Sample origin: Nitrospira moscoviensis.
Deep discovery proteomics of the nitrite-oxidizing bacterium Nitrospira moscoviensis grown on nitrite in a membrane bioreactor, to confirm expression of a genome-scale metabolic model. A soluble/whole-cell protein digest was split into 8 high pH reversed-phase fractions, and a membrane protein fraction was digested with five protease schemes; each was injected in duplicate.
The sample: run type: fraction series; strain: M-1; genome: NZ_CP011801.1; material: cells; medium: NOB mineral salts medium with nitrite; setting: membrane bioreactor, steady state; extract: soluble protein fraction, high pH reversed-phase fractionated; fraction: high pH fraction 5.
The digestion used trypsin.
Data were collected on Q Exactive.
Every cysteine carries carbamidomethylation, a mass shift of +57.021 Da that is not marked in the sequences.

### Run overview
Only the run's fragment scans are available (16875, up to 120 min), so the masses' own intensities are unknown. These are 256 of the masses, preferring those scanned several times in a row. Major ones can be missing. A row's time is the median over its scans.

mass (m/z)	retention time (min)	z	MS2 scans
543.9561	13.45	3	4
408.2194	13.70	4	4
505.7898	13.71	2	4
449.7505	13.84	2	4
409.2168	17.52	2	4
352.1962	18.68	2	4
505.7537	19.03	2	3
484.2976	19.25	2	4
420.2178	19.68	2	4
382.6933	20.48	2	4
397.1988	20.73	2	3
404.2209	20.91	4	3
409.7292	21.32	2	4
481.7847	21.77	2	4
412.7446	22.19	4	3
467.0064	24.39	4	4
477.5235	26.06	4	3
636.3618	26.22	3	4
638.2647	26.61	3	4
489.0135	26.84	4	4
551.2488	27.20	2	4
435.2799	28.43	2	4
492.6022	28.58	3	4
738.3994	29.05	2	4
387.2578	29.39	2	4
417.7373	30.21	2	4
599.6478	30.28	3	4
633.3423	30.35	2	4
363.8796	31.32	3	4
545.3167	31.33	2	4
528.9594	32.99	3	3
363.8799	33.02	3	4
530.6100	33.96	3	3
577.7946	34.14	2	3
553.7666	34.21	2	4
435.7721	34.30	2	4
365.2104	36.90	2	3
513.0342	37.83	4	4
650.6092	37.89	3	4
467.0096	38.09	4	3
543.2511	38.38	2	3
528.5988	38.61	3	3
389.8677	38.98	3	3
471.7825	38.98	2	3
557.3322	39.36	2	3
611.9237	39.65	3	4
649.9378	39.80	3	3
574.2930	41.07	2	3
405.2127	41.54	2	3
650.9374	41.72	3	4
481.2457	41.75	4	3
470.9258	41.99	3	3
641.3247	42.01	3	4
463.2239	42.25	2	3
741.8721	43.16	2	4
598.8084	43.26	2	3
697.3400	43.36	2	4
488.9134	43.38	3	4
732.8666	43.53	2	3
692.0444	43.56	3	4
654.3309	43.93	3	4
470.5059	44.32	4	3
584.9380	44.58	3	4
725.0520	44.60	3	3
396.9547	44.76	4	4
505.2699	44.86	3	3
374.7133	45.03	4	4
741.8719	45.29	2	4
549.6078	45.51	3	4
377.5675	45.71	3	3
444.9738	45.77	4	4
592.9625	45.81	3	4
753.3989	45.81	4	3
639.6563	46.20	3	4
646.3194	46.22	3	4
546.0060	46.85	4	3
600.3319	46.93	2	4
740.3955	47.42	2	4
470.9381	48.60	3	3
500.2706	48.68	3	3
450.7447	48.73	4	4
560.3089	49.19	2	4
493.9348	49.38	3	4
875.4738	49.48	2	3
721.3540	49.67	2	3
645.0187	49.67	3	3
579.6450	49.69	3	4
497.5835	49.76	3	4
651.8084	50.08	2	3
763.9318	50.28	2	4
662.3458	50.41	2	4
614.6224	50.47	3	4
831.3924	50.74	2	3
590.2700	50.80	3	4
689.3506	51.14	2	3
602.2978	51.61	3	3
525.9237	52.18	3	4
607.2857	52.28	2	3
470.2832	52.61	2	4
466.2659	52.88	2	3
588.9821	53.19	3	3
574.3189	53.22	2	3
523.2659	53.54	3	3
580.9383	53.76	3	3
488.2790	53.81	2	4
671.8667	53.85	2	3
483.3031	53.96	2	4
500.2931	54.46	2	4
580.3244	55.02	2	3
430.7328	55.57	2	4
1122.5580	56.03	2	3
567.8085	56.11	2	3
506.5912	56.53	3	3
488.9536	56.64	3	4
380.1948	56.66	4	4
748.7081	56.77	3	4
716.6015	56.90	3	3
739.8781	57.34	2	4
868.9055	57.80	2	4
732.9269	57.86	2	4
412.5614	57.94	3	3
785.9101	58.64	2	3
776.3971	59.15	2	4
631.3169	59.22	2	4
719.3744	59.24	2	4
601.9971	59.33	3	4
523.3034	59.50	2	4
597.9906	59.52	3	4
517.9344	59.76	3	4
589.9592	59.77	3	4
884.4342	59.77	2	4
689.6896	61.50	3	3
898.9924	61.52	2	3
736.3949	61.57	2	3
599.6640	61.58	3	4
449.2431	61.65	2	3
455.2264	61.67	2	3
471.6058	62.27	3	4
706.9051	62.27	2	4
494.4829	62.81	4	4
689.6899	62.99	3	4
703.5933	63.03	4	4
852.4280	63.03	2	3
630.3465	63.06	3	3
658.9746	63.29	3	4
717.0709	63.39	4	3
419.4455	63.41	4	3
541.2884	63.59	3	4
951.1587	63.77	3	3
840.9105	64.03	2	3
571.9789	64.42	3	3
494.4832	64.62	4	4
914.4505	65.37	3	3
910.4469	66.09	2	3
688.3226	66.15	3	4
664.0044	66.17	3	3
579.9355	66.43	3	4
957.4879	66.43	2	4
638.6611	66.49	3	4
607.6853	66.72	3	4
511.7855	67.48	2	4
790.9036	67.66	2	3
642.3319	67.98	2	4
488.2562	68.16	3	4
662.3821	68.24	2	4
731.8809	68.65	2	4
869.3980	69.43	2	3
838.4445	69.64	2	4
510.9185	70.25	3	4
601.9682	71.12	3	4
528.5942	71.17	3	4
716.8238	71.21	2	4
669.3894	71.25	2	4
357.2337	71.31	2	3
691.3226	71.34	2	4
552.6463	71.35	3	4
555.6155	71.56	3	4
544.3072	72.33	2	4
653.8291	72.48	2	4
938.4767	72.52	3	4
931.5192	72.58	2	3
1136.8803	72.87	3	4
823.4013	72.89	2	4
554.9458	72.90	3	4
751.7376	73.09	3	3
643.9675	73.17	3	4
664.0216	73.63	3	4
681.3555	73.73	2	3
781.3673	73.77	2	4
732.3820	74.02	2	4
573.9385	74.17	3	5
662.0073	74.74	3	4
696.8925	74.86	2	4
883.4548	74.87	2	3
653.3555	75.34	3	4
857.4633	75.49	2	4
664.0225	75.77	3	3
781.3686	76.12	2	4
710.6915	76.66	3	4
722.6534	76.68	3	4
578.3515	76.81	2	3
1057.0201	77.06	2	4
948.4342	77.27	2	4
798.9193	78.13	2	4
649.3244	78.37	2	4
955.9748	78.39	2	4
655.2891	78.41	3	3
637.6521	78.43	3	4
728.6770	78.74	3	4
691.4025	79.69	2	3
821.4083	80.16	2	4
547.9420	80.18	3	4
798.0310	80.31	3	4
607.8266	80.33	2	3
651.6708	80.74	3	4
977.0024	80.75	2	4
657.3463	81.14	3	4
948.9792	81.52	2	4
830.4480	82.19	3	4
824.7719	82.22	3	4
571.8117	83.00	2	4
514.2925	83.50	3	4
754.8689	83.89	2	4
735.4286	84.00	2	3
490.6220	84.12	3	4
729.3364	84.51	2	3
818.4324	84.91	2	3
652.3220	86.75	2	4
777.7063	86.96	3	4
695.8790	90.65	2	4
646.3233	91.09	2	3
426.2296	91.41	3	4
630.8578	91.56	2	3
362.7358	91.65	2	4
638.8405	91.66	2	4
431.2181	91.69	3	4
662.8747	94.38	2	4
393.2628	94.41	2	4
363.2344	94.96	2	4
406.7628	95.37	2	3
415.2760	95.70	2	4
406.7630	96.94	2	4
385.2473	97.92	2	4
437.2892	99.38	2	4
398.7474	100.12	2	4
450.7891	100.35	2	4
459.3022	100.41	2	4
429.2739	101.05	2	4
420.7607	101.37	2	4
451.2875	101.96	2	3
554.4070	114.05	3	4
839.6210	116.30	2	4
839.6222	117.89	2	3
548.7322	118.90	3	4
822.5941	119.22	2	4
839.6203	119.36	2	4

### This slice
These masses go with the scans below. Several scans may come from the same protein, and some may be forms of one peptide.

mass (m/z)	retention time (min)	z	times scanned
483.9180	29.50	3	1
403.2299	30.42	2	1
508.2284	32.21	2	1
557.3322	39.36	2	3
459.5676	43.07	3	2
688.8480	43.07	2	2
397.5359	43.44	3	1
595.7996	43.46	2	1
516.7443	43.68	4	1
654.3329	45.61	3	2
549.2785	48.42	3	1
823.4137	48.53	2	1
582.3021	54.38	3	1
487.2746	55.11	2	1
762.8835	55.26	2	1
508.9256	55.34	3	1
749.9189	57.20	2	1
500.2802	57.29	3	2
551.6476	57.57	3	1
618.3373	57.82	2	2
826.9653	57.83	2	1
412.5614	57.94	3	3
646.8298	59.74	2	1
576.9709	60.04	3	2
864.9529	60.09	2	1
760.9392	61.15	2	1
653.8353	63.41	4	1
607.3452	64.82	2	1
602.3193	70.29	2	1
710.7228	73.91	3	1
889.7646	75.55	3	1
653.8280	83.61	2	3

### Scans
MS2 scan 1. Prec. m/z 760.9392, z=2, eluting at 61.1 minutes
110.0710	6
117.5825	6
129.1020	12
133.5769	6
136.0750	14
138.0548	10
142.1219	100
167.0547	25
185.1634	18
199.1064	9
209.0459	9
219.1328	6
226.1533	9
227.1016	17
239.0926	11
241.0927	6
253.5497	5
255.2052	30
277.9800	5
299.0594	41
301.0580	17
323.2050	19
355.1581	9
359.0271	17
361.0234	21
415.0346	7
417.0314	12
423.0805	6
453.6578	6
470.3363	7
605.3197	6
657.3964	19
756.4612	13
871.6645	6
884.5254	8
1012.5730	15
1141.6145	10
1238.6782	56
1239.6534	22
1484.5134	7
Possible peptides: no reliable match

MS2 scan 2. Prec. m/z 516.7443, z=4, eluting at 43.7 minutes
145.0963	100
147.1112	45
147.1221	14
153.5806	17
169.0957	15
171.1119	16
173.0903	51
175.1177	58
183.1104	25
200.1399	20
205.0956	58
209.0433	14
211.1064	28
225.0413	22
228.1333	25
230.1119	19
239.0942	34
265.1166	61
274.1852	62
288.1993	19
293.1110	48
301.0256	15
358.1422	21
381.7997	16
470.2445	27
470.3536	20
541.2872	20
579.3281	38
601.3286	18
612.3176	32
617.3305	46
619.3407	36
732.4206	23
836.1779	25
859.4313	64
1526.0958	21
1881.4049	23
Possible peptides: {"YEVTNHQYAQFAAATGHR": "90%"}
Source protein: Sulfatase-modifying factor enzyme-like domain-containing protein (NITMOv2_3646, A0A0K2GGF1)
Ion assignments:
175.1177,y1
470.2445,y4
612.3176,y6
293.1110,b2
265.1166,a2
230.1119,internal ATG

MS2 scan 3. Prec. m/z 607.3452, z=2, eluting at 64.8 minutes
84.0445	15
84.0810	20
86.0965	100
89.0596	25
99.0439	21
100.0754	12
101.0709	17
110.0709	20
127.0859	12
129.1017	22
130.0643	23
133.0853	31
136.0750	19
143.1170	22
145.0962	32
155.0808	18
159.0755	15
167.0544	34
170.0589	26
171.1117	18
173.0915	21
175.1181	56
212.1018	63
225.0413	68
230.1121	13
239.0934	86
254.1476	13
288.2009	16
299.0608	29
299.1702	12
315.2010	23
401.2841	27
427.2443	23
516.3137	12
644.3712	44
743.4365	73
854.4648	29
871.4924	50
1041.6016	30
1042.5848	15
Possible peptides: {"ATGLQVQDLLR": "99%"}
Source protein: YhdP central domain-containing protein (NITMOv2_3250, A0A0K2GFA7)
Ion assignments:
175.1181,y1
288.2009,y2
401.2841,y3
516.3137,y4
644.3712,y5
743.4365,y6
871.4924,y7
1041.6016,y9
173.0915,b2
230.1121,b3
854.4648,y7-NH3
427.2443,y7-H2O++
155.0808,b2-H2O
212.1018,b3-H2O
145.0962,a2
143.1170,internal GL-CO
159.0755,internal TG
171.1117,internal GL
299.1702,internal GLQ
84.0445,immonium Q-NH3
86.0965,immonium L/I
101.0709,immonium Q

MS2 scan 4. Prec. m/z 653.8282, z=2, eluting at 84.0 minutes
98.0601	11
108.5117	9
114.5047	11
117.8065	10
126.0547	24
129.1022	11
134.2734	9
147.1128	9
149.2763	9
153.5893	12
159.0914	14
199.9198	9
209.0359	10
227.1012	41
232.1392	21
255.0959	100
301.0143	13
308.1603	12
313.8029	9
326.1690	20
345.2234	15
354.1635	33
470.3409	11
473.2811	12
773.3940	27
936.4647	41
Possible peptides: {"EGFSIHYQAVR": "70%", "none of these": "30%"}
Source protein: Uncharacterized protein (NITMOv2_3133, A0A0K2GFZ7), if the peptide is right
Ion assignments:
345.2234,y3
473.2811,y4
773.3940,y6

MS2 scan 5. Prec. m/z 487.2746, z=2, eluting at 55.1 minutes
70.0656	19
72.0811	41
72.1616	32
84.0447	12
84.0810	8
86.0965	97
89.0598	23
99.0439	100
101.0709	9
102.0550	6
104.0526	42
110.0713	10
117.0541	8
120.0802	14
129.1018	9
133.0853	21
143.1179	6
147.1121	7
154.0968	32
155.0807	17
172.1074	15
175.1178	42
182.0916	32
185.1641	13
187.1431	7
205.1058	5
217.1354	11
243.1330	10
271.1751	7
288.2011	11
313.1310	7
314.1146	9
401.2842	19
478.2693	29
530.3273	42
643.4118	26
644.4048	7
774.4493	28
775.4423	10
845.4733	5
Possible peptides: {"QAMLELIR": "99%"}
Source protein: Putative Esterase, beta-lactamase family (NITMOv2_0634, A0A0K2G814)
Ion assignments:
175.1178,y1
288.2011,y2
401.2842,y3
530.3273,y4
643.4118,y5
774.4493,y6
271.1751,y2-NH3
182.0916,b2-H2O
313.1310,b3-H2O
314.1146,b3-NH3
101.0709,a1
172.1074,a2
478.2693,p-H2O++
243.1330,internal LE
84.0447,immonium E-H2O
86.0965,immonium L/I
102.0550,immonium E
104.0526,immonium M

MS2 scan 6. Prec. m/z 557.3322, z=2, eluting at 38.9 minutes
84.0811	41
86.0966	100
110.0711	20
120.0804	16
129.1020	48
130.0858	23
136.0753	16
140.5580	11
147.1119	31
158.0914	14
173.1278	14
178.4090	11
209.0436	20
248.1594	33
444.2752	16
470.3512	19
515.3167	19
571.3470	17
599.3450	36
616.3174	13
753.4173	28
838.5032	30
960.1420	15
Possible peptides: {"RDTLIPGLTK": "90%"}
Source protein: Aminotransferase (dapL, A0A0K2G7A0)
Ion assignments:
147.1119,y1
248.1594,y2
515.3167,y5
599.3450,b5
753.4173,b7
129.1020,y1-H2O
130.0858,y1-NH3
84.0811,immonium K-NH3
86.0966,immonium L/I

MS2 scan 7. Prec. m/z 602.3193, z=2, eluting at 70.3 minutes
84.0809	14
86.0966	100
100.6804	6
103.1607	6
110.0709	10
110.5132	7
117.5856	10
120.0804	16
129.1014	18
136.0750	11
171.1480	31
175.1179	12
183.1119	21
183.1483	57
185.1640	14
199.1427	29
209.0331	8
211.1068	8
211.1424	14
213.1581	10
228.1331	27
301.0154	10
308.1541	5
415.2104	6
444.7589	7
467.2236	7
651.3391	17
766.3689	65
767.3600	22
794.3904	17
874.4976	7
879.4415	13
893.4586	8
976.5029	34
Possible peptides: {"LNPIDALRYE": "99%"}
Source protein: Putative ABC transporter, permease component, Macrolide export permease protein (macC, A0A0K2G8X1)
Ion assignments:
467.2236,y3
651.3391,y5
766.3689,y6
879.4415,y7
976.5029,y8
228.1331,b2
211.1068,b2-NH3
308.1541,b3-NH3
183.1483,internal PI-CO
211.1424,internal PI
86.0966,immonium L/I
136.0750,immonium Y

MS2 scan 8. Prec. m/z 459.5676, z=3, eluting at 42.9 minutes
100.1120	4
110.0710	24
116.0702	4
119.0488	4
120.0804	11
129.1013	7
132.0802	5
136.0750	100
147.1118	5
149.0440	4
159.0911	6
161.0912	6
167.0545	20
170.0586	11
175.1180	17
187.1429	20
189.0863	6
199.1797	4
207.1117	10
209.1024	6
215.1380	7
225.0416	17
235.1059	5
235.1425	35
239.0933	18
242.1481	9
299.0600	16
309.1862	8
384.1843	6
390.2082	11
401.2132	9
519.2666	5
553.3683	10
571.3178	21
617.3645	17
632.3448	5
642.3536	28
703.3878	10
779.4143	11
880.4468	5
Possible peptides: {"YVSFTHAGLPER": "99%"}
Source protein: YhdP central domain-containing protein (NITMOv2_3250, A0A0K2GFA7)
Ion assignments:
175.1180,y1
401.2132,y3
571.3178,y5
642.3536,y6
779.4143,y7
390.2082,y7++
880.4468,y8
384.1843,y3-NH3
235.1425,a2
207.1117,internal SF-CO
209.1024,internal HA
235.1059,internal SF
242.1481,internal AGL
110.0710,immonium H
120.0804,immonium F
136.0750,immonium Y

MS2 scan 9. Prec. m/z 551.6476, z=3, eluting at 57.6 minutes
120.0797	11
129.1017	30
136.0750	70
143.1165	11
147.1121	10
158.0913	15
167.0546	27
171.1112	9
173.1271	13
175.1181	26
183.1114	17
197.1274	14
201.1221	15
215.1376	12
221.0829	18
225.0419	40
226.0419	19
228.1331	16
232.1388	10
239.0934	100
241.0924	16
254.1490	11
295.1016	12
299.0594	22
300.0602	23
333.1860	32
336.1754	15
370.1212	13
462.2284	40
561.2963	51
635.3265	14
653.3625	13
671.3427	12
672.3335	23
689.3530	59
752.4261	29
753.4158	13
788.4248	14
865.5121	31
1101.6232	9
Possible peptides: {"VPAKDVAALVQVETGR": "99%"}
Source protein: YhdP central domain-containing protein (NITMOv2_3250, A0A0K2GFA7)
Ion assignments:
175.1181,y1
232.1388,y2
333.1860,y3
462.2284,y4
561.2963,y5
689.3530,y6
788.4248,y7
197.1274,b2
752.4261,b8
865.5121,b9
158.0913,y1-NH3
671.3427,y6-H2O
672.3335,y6-NH3
336.1754,y6-H2O++

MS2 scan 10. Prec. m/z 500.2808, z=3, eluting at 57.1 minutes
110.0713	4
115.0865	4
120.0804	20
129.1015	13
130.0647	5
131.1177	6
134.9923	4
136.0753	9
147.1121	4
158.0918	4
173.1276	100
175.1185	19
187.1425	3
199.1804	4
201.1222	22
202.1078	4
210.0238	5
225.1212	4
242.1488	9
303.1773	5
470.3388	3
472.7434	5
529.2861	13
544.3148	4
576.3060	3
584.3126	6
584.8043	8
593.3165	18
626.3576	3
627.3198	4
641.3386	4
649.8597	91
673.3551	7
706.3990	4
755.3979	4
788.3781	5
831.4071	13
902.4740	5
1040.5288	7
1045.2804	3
Possible peptides: {"SLLQLRDELQQR": "99%"}
Source protein: Regulator of SigK (NITMOv2_2458, A0A0K2GD38)
Ion assignments:
175.1185,y1
303.1773,y2
544.3148,y4
673.3551,y5
788.3781,y6
472.7434,y7++
529.2861,y8++
593.3165,y9++
649.8597,y10++
706.3990,y11++
201.1222,b2
158.0918,y1-NH3
1040.5288,y8-NH3
584.3126,y9-H2O++
584.8043,y9-NH3++
641.3386,y10-NH3++
173.1276,a2
242.1488,internal LQ

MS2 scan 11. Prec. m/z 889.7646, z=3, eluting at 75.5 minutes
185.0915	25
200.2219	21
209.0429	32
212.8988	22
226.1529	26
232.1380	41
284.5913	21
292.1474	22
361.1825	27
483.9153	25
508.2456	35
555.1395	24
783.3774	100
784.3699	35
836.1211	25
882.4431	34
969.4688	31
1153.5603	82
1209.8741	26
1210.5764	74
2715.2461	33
Possible peptides: {"KSEQPLSLSAEEGTGPSSVFQFEGR": "90%"}
Source protein: YhdP central domain-containing protein (NITMOv2_3250, A0A0K2GFA7)
Ion assignments:
232.1380,y2
361.1825,y3
508.2456,y4
783.3774,y6
882.4431,y7
969.4688,y8
1153.5603,y10
1210.5764,y11
185.0915,internal PS

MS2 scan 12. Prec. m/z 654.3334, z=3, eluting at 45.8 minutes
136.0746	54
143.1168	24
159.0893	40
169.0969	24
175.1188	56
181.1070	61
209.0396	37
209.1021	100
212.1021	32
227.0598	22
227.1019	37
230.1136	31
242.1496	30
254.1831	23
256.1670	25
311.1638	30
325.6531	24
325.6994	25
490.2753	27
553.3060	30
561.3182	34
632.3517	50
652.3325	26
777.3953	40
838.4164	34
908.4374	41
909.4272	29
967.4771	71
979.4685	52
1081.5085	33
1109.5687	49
Possible peptides: no confident match

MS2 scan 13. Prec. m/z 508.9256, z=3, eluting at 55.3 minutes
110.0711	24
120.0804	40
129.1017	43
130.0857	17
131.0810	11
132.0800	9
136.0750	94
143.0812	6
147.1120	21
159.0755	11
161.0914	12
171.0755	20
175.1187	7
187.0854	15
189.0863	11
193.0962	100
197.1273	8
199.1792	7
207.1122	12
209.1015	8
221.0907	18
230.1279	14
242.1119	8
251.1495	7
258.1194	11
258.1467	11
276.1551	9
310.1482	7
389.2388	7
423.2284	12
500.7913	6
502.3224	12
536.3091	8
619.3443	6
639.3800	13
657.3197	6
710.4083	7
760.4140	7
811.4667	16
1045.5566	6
Possible peptides: {"GYTSASFTAHLLEK": "99%"}
Source protein: Aminotransferase (dapL, A0A0K2G7A0)
Ion assignments:
147.1120,y1
276.1551,y2
389.2388,y3
502.3224,y4
639.3800,y5
710.4083,y6
811.4667,y7
1045.5566,y9
221.0907,b2
129.1017,y1-H2O
130.0857,y1-NH3
258.1467,y2-H2O
193.0962,a2
131.0810,internal SA-CO
159.0755,internal SA
161.0914,internal TS-CO
171.0755,internal TS-H2O
189.0863,internal TS
209.1015,internal AH
251.1495,internal HL
310.1482,internal TAH
110.0711,immonium H
120.0804,immonium F
136.0750,immonium Y

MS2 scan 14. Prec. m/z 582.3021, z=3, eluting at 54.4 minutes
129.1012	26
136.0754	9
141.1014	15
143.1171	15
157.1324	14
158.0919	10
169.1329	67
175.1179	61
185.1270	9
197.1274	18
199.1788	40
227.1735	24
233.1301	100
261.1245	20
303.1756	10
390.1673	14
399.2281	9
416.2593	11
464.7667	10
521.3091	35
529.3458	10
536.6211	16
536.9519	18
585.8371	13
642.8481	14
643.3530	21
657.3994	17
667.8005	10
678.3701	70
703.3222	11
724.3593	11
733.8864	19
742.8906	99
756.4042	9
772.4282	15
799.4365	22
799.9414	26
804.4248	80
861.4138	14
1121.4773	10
Possible peptides: {"M[Oxidation]LEANELRDQLIQR": "99%"}
Source protein: Regulator of SigK (NITMOv2_2458, A0A0K2GD38)
Ion assignments:
175.1179,y1
303.1756,y2
416.2593,y3
529.3458,y4
657.3994,y5
772.4282,y6
464.7667,y7++
521.3091,y8++
642.8481,y10++
678.3701,y11++
742.8906,y12++
799.4365,y13++
261.1245,b2
390.1673,b3
158.0919,y1-NH3
733.8864,y12-H2O++
197.1274,b2-CH4SO
233.1301,a2
199.1788,internal LI-CO
227.1735,internal LI
643.3530,y10++ isotope
799.9414,y13++ isotope

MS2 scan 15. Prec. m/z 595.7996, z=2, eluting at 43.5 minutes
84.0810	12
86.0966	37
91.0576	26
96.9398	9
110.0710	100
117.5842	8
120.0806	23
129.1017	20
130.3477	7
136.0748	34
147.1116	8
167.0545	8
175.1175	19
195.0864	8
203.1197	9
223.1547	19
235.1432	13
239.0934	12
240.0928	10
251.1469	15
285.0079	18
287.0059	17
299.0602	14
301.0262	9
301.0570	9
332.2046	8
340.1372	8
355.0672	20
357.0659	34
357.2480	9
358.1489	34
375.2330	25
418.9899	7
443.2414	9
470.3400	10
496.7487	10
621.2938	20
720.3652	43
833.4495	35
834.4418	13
Possible peptides: {"YGHLVMDLSR": "99%"}
Source protein: Alkaline phosphatase synthesis transcriptional regulatory protein PhoP (phoP, A0A0K2GJF5)
Ion assignments:
175.1175,y1
375.2330,y3
621.2938,y5
720.3652,y6
833.4495,y7
358.1489,b3
340.1372,b3-H2O
195.0864,internal GH
223.1547,internal HL-CO
251.1469,internal HL
86.0966,immonium L/I
110.0710,immonium H
136.0748,immonium Y

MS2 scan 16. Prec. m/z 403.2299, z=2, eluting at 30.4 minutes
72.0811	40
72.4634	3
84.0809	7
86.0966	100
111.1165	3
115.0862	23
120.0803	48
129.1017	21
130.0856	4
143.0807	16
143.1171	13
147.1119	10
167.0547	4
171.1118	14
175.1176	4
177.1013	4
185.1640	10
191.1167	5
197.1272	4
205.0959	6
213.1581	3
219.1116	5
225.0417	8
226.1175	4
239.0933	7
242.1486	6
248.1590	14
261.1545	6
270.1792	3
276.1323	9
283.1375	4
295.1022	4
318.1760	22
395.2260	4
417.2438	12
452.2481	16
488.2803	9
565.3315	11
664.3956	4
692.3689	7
Possible peptides: {"LGFAVGNK": "99%"}
Source protein: Aminotransferase (dapL, A0A0K2G7A0)
Ion assignments:
147.1119,y1
261.1545,y2
417.2438,y4
692.3689,y7
171.1118,b2
318.1760,b3
488.2803,b5
129.1017,y1-H2O
130.0856,y1-NH3
143.1171,a2
177.1013,internal GF-CO
191.1167,internal FA-CO
205.0959,internal GF
219.1116,internal FA
276.1323,internal GFA
72.0811,immonium V
84.0809,immonium K-NH3
86.0966,immonium L/I
120.0803,immonium F
Apparently also in the isolation window: AAVIGFTK (2+, m/z 403.74): b2 143.0807, b3 242.1486, y2 248.1590, y3 395.2260, y4 452.2481, y5 565.3315, y6 664.3956

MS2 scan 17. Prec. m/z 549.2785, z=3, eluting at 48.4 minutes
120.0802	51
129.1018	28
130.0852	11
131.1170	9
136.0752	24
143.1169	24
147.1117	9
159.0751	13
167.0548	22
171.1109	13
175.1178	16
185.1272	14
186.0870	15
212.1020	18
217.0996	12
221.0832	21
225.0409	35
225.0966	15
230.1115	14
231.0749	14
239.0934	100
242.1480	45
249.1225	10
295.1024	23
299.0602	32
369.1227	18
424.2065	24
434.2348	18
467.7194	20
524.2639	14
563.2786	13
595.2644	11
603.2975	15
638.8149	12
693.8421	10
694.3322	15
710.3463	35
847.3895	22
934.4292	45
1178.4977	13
Possible peptides: {"AGLQASAISHFETGTR": "99%"}
Source protein: Putative transcriptional regulator, XRE family (NITMOv2_3044, A0A0K2GF29)
Ion assignments:
175.1178,y1
434.2348,y4
563.2786,y5
710.3463,y6
847.3895,y7
424.2065,y7++
934.4292,y8
467.7194,y8++
524.2639,y9++
603.2975,y11++
638.8149,y12++
242.1480,b3
693.8421,y13-H2O++
694.3322,y13-NH3++
143.1169,internal GL-CO
159.0751,internal AS
171.1109,internal GL
185.1272,internal AI
212.1020,internal ASA-H2O
225.0966,internal SH
230.1115,internal ASA
120.0802,immonium F

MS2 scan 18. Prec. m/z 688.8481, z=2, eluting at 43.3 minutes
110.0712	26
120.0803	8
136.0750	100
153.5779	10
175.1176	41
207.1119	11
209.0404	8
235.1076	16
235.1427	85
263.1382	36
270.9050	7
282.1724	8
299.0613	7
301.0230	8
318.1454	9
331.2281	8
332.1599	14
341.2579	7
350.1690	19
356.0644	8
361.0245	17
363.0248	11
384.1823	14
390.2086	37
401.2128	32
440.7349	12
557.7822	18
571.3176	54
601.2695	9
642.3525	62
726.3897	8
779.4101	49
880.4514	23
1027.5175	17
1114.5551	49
The same neutral mass as scan 8, at another charge and at about the same time. The peaks in common include that scan's y1, y3, y5, y6, y7, y7++ and y8.
Possible peptides: {"YVSFTHAGLPER": "99%"}
Source protein: YhdP central domain-containing protein (NITMOv2_3250, A0A0K2GFA7)
Ion assignments:
175.1176,y1
401.2128,y3
571.3176,y5
642.3525,y6
779.4101,y7
390.2086,y7++
880.4514,y8
440.7349,y8++
1027.5175,y9
1114.5551,y10
557.7822,y10++
263.1382,b2
350.1690,b3
384.1823,y3-NH3
332.1599,b3-H2O
235.1427,a2
207.1119,internal SF-CO
235.1076,internal SF
110.0712,immonium H
120.0803,immonium F
136.0750,immonium Y

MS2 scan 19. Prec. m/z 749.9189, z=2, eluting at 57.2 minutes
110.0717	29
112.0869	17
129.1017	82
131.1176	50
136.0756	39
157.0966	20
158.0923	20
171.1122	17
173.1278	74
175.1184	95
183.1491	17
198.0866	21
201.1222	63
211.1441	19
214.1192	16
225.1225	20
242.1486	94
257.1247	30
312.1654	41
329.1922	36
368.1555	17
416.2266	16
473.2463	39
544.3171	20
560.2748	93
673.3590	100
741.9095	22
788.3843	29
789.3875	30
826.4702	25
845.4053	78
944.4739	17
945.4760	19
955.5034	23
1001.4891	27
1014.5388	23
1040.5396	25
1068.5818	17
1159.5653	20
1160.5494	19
Same neutral mass as scan 10, in a different charge state and at about the same time. The peaks in common include that scan's b2, y1, y4, y5 and y6.
Possible peptides: {"SLLQLRDELQQR": "99%"}
Source protein: Regulator of SigK (NITMOv2_2458, A0A0K2GD38)
Ion assignments:
175.1184,y1
544.3171,y4
673.3590,y5
788.3843,y6
944.4739,y7
201.1222,b2
826.4702,b7
955.5034,b8
158.0923,y1-NH3
1040.5396,y8-NH3
173.1278,a2
112.0869,immonium R-NH3
945.4760,y7 isotope
Apparently also in the isolation window: LQQGASGSSLGVGTGVGDISGSPGR (3+, m/z 748.71): b2 242.1486, y3 329.1922, y5 473.2463, y6 560.2748, y9 845.4053, y11 1001.4891, y13 1159.5653

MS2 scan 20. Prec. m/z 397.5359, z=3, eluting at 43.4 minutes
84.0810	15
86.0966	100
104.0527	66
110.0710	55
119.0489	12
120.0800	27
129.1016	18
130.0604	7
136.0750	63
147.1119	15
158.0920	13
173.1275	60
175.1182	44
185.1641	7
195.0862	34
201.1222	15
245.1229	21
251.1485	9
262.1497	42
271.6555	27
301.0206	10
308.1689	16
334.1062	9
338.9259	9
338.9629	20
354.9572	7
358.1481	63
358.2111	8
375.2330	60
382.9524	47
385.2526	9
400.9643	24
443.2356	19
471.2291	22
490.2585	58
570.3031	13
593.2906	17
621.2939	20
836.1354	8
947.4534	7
The same neutral mass as scan 15, in a different charge state and at about the same time. The peaks in common include scan 15's b3, y1, y3 and y5.
Possible peptides: {"YGHLVMDLSR": "99%"}
Source protein: Alkaline phosphatase synthesis transcriptional regulatory protein PhoP (phoP, A0A0K2GJF5)
Ion assignments:
175.1182,y1
262.1497,y2
375.2330,y3
490.2585,y4
621.2939,y5
358.1481,b3
471.2291,b4
570.3031,b5
158.0920,y1-NH3
245.1229,y2-NH3
358.2111,y3-NH3
443.2356,a4
173.1275,internal LS-CO
195.0862,internal GH
201.1222,internal LS
251.1485,internal HL
308.1689,internal GHL
86.0966,immonium L/I
104.0527,immonium M
110.0710,immonium H
136.0750,immonium Y

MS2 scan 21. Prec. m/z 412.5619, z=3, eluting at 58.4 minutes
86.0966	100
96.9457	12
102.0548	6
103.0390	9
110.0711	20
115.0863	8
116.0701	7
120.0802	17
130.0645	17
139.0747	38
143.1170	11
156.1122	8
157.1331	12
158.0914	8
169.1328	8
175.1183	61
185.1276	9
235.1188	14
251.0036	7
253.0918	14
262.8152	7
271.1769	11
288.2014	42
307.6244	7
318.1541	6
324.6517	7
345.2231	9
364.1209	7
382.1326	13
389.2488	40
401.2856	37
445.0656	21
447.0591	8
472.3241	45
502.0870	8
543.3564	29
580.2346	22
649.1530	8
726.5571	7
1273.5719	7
Possible peptides: {"TPHDELAALLR": "99%"}
Source protein: Regulator of SigK (NITMOv2_2458, A0A0K2GD38)
Ion assignments:
175.1183,y1
288.2014,y2
401.2856,y3
472.3241,y4
543.3564,y5
580.2346,b5
158.0914,y1-NH3
271.1769,y2-NH3
318.1541,b3-H2O
157.1331,internal LA-CO
185.1276,internal LA
235.1188,internal PH
253.0918,internal HD
364.1209,internal HDE-H2O
382.1326,internal HDE
86.0966,immonium L/I
102.0548,immonium E
110.0711,immonium H

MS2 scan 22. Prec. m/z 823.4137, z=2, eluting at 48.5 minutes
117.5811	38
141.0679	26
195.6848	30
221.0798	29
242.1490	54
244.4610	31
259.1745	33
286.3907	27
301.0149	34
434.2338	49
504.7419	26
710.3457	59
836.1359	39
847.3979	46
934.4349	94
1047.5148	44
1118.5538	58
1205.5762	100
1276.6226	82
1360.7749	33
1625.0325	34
The same neutral mass as scan 17, in a different charge state and at about the same time. Shared peaks include scan 17's b3, y4, y6, y7 and y8.
Possible peptides: {"AGLQASAISHFETGTR": "99%"}
Source protein: Putative transcriptional regulator, XRE family (NITMOv2_3044, A0A0K2GF29)
Ion assignments:
434.2338,y4
710.3457,y6
847.3979,y7
934.4349,y8
1047.5148,y9
1118.5538,y10
1205.5762,y11
1276.6226,y12
242.1490,b3

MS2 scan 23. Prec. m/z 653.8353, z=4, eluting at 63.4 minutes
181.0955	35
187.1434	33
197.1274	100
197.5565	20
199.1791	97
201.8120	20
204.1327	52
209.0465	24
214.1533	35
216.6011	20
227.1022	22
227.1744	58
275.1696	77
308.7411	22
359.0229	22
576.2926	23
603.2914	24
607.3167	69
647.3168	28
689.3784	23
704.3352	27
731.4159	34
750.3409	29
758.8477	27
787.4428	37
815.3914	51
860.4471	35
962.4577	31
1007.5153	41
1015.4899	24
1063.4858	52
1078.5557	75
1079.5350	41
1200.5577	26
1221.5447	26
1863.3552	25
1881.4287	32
Possible peptides: unknown

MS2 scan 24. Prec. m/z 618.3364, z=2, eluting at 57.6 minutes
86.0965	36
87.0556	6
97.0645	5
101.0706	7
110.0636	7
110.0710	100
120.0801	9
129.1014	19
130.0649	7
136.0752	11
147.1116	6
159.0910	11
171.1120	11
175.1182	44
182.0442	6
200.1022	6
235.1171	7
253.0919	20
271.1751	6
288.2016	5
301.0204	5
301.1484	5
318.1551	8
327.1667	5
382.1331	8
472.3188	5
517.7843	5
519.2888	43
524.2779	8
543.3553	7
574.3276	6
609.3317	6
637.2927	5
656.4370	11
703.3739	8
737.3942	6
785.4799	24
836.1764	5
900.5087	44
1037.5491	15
The same neutral mass as scan 21, in a different charge state. Shared peaks include scan 21's y1, y2, y4 and y5.
Possible peptides: {"TPHDELAALLR": "99%"}
Source protein: Regulator of SigK (NITMOv2_2458, A0A0K2GD38)
Ion assignments:
175.1182,y1
288.2016,y2
472.3188,y4
543.3553,y5
656.4370,y6
785.4799,y7
900.5087,y8
1037.5491,y9
519.2888,y9++
271.1751,y2-NH3
318.1551,b3-H2O
171.1120,a2
609.3317,p-H2O++
235.1171,internal PH
253.0919,internal HD
382.1331,internal HDE
86.0965,immonium L/I
110.0710,immonium H

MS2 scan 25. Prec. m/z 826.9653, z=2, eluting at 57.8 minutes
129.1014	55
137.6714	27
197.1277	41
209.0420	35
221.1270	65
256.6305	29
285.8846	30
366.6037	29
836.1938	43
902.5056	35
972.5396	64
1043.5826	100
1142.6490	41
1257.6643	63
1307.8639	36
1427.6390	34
Possible peptides: {"VPAKDVAALVQVETGR": "90%"}
Source protein: YhdP central domain-containing protein (NITMOv2_3250, A0A0K2GFA7)
Ion assignments:
972.5396,y9
1043.5826,y10
1142.6490,y11
1257.6643,y12
197.1277,b2

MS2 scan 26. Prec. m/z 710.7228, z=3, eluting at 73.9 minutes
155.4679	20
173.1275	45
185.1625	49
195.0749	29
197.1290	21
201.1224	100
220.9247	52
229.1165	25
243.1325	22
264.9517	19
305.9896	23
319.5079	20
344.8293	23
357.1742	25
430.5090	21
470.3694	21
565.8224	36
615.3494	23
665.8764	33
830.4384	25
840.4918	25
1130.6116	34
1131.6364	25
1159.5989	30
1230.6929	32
Possible peptides: {"VEQLETVTVGQIERPFGVK picked at isotope +1": "90%"}
Source protein: Ribosome maturation factor RimM (rimM, A0A0K2GG81)
Ion assignments:
1130.6116,y10
565.8224,y10++
615.3494,y11++
665.8764,y12++
830.4384,y15++
229.1165,b2
357.1742,b3
201.1224,a2

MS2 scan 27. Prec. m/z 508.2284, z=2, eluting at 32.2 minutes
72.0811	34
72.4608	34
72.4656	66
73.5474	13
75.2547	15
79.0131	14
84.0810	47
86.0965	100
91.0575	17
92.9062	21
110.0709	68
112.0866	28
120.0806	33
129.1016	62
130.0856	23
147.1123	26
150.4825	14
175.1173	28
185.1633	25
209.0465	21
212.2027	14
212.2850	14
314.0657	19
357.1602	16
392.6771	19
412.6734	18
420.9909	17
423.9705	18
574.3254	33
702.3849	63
Possible peptides: no peptide assigned

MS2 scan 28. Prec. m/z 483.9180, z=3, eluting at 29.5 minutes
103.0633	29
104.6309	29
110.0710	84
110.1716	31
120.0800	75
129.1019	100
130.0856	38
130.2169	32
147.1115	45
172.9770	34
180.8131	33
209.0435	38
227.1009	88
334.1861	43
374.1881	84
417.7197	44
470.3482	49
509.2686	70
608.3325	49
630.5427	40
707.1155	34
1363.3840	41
Possible peptides: {"VHHLEPEVGGTFK": "90%"}
Source protein: Activator of Hsp90 ATPase 1 family protein (NITMOv2_1380, A0A0K2GB41)
Ion assignments:
147.1115,y1
509.2686,y5
608.3325,y6
417.7197,y8++
374.1881,b3
129.1019,y1-H2O
130.0856,y1-NH3
227.1009,internal EP
110.0710,immonium H
120.0800,immonium F

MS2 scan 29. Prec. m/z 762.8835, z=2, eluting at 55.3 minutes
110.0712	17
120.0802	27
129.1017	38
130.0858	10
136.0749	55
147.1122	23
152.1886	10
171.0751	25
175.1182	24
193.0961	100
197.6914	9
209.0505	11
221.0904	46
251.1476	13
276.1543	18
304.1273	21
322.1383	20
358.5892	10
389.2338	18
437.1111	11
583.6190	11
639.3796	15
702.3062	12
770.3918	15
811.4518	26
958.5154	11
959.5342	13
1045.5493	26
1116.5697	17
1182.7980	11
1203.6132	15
The same neutral mass as scan 13, at another charge and at about the same time. The peaks in common include that scan's b2, y1, y2, y3, y5, y7 and y9.
Possible peptides: {"GYTSASFTAHLLEK": "99%"}
Source protein: Aminotransferase (dapL, A0A0K2G7A0)
Ion assignments:
147.1122,y1
276.1543,y2
389.2338,y3
639.3796,y5
811.4518,y7
958.5154,y8
1045.5493,y9
1203.6132,y11
221.0904,b2
322.1383,b3
129.1017,y1-H2O
130.0858,y1-NH3
304.1273,b3-H2O
193.0961,a2
251.1476,internal HL
110.0712,immonium H
120.0802,immonium F
136.0749,immonium Y

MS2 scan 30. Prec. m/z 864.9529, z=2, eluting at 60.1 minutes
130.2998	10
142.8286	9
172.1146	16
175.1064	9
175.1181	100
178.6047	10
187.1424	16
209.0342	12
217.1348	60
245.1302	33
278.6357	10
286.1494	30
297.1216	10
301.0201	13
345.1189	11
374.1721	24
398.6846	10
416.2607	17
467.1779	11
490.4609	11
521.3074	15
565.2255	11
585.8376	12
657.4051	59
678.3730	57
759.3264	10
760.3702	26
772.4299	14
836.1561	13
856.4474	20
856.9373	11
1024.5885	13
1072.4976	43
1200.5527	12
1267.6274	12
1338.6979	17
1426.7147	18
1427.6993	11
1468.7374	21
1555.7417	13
Relative to scan 14, the neutral mass is about 15.99 Da lighter. Recurring here: scan 14's y1, y3, y5, y6, y8++ and y11++. Shifted by that mass: scan 14's b2 to 245.1302, b3 to 374.1721.
Possible peptides: {"MLEANELRDQLIQR": "99%"}
Source protein: Regulator of SigK (NITMOv2_2458, A0A0K2GD38)
Ion assignments:
175.1181,y1
416.2607,y3
657.4051,y5
772.4299,y6
521.3074,y8++
585.8376,y9++
678.3730,y11++
245.1302,b2
374.1721,b3
1072.4976,b9
1200.5527,b10
1426.7147,b12
286.1494,y2-NH3
1024.5885,y8-NH3
1338.6979,y11-NH3
217.1348,a2
856.4474,p-NH3++

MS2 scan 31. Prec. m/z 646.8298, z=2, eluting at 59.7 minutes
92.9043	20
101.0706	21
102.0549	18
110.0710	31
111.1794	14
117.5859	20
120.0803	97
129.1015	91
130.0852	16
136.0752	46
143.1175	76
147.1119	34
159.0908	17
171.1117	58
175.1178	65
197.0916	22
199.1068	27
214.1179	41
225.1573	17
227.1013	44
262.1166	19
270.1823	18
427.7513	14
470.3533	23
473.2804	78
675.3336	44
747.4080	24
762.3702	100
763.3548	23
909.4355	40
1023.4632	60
Possible peptides: {"GLVNFSSDALNR": "99%"}
Source protein: Glutamate 5-kinase (proB, A0A0K2G8X7)
Ion assignments:
175.1178,y1
473.2804,y4
675.3336,y6
762.3702,y7
909.4355,y8
171.1117,b2
270.1823,b3
143.1175,a2
214.1179,internal VN
262.1166,internal NF
120.0803,immonium F

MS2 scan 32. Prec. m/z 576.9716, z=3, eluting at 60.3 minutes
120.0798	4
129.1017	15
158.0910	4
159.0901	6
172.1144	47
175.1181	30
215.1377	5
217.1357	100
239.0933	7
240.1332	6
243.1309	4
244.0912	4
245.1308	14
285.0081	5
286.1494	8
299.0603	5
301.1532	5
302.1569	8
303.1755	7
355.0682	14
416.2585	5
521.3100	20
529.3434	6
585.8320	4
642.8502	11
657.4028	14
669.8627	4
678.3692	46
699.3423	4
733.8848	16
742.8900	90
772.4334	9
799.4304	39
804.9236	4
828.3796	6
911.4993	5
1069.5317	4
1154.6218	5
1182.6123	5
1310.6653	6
The same neutral mass as scan 30, at another charge and at about the same time. The peaks in common include that scan's b2, y1, y3, y5, y6, y8++, y9++ and y11++.
Possible peptides: {"MLEANELRDQLIQR": "99%"}
Source protein: Regulator of SigK (NITMOv2_2458, A0A0K2GD38)
Ion assignments:
175.1181,y1
303.1755,y2
416.2585,y3
529.3434,y4
657.4028,y5
772.4334,y6
521.3100,y8++
585.8320,y9++
642.8502,y10++
678.3692,y11++
742.8900,y12++
799.4304,y13++
245.1308,b2
158.0910,y1-NH3
286.1494,y2-NH3
911.4993,y7-NH3
669.8627,y11-NH3++
733.8848,y12-H2O++
217.1357,a2
215.1377,internal LE-CO
243.1309,internal LE
244.0912,internal NE

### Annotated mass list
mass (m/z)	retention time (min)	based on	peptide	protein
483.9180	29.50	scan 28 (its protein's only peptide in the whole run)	VHHLEPEVGGTFK	Activator of Hsp90 ATPase 1 family protein (A0A0K2GB41) (rests on one peptide)
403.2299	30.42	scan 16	LGFAVGNK	dapL
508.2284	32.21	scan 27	unlabelled	-
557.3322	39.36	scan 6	RDTLIPGLTK	dapL
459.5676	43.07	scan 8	YVSFTHAGLPER	YhdP central domain-containing protein (A0A0K2GFA7)
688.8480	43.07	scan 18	YVSFTHAGLPER	YhdP central domain-containing protein (A0A0K2GFA7)
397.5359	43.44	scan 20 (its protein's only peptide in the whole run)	YGHLVMDLSR	phoP (rests on one peptide)
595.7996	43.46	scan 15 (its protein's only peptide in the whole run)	YGHLVMDLSR	phoP (rests on one peptide)
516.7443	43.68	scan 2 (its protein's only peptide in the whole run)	YEVTNHQYAQFAAATGHR	Sulfatase-modifying factor enzyme-like domain-containing protein (A0A0K2GGF1) (rests on one peptide)
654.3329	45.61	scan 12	unlabelled	-
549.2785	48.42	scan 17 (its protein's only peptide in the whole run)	AGLQASAISHFETGTR	Putative transcriptional regulator, XRE family (A0A0K2GF29) (rests on one peptide)
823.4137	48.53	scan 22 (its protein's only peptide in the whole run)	AGLQASAISHFETGTR	Putative transcriptional regulator, XRE family (A0A0K2GF29) (rests on one peptide)
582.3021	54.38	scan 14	M[Oxidation]LEANELRDQLIQR	Regulator of SigK (A0A0K2GD38)
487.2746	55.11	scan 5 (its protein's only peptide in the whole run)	QAMLELIR	Putative Esterase, beta-lactamase family (A0A0K2G814) (rests on one peptide)
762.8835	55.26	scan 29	GYTSASFTAHLLEK	dapL
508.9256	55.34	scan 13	GYTSASFTAHLLEK	dapL
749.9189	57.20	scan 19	SLLQLRDELQQR	Regulator of SigK (A0A0K2GD38)
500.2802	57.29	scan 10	SLLQLRDELQQR	Regulator of SigK (A0A0K2GD38)
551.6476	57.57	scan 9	VPAKDVAALVQVETGR	YhdP central domain-containing protein (A0A0K2GFA7)
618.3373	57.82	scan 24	TPHDELAALLR	Regulator of SigK (A0A0K2GD38)
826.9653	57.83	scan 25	VPAKDVAALVQVETGR	YhdP central domain-containing protein (A0A0K2GFA7)
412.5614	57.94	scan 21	TPHDELAALLR	Regulator of SigK (A0A0K2GD38)
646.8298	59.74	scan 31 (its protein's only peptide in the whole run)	GLVNFSSDALNR	proB (rests on one peptide)
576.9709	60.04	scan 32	MLEANELRDQLIQR	Regulator of SigK (A0A0K2GD38)
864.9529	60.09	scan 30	MLEANELRDQLIQR	Regulator of SigK (A0A0K2GD38)
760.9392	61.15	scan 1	unlabelled	-
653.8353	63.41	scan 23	unlabelled	-
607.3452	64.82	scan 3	ATGLQVQDLLR	YhdP central domain-containing protein (A0A0K2GFA7)
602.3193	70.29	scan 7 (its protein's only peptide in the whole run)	LNPIDALRYE	macC (rests on one peptide)
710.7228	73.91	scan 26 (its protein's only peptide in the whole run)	VEQLETVTVGQIERPFGVK picked at isotope +1	rimM (rests on one peptide)
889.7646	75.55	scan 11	KSEQPLSLSAEEGTGPSSVFQFEGR	YhdP central domain-containing protein (A0A0K2GFA7)
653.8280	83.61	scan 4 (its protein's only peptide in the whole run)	EGFSIHYQAVR (uncertain)	Uncharacterized protein (A0A0K2GFZ7), if the peptide is right (rests on one peptide)

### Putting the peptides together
- Scans 3, 8, 9, 11, 18 and 25: 4 peptides of YhdP central domain-containing protein (NITMOv2_3250, A0A0K2GFA7). These scans cover residues 216-240, 392-407, 505-516 and 884-894 of its 1119 residues.
- Scans 6, 13, 16 and 29: 3 peptides of Aminotransferase (dapL, A0A0K2G7A0). These scans cover residues 252-259, 306-315 and 336-349 of its 391 residues.
- Scans 10, 14, 19, 21, 24, 30 and 32: 3 peptides of Regulator of SigK (NITMOv2_2458, A0A0K2GD38). These scans cover residues 169-194 and 214-224 of its 333 residues.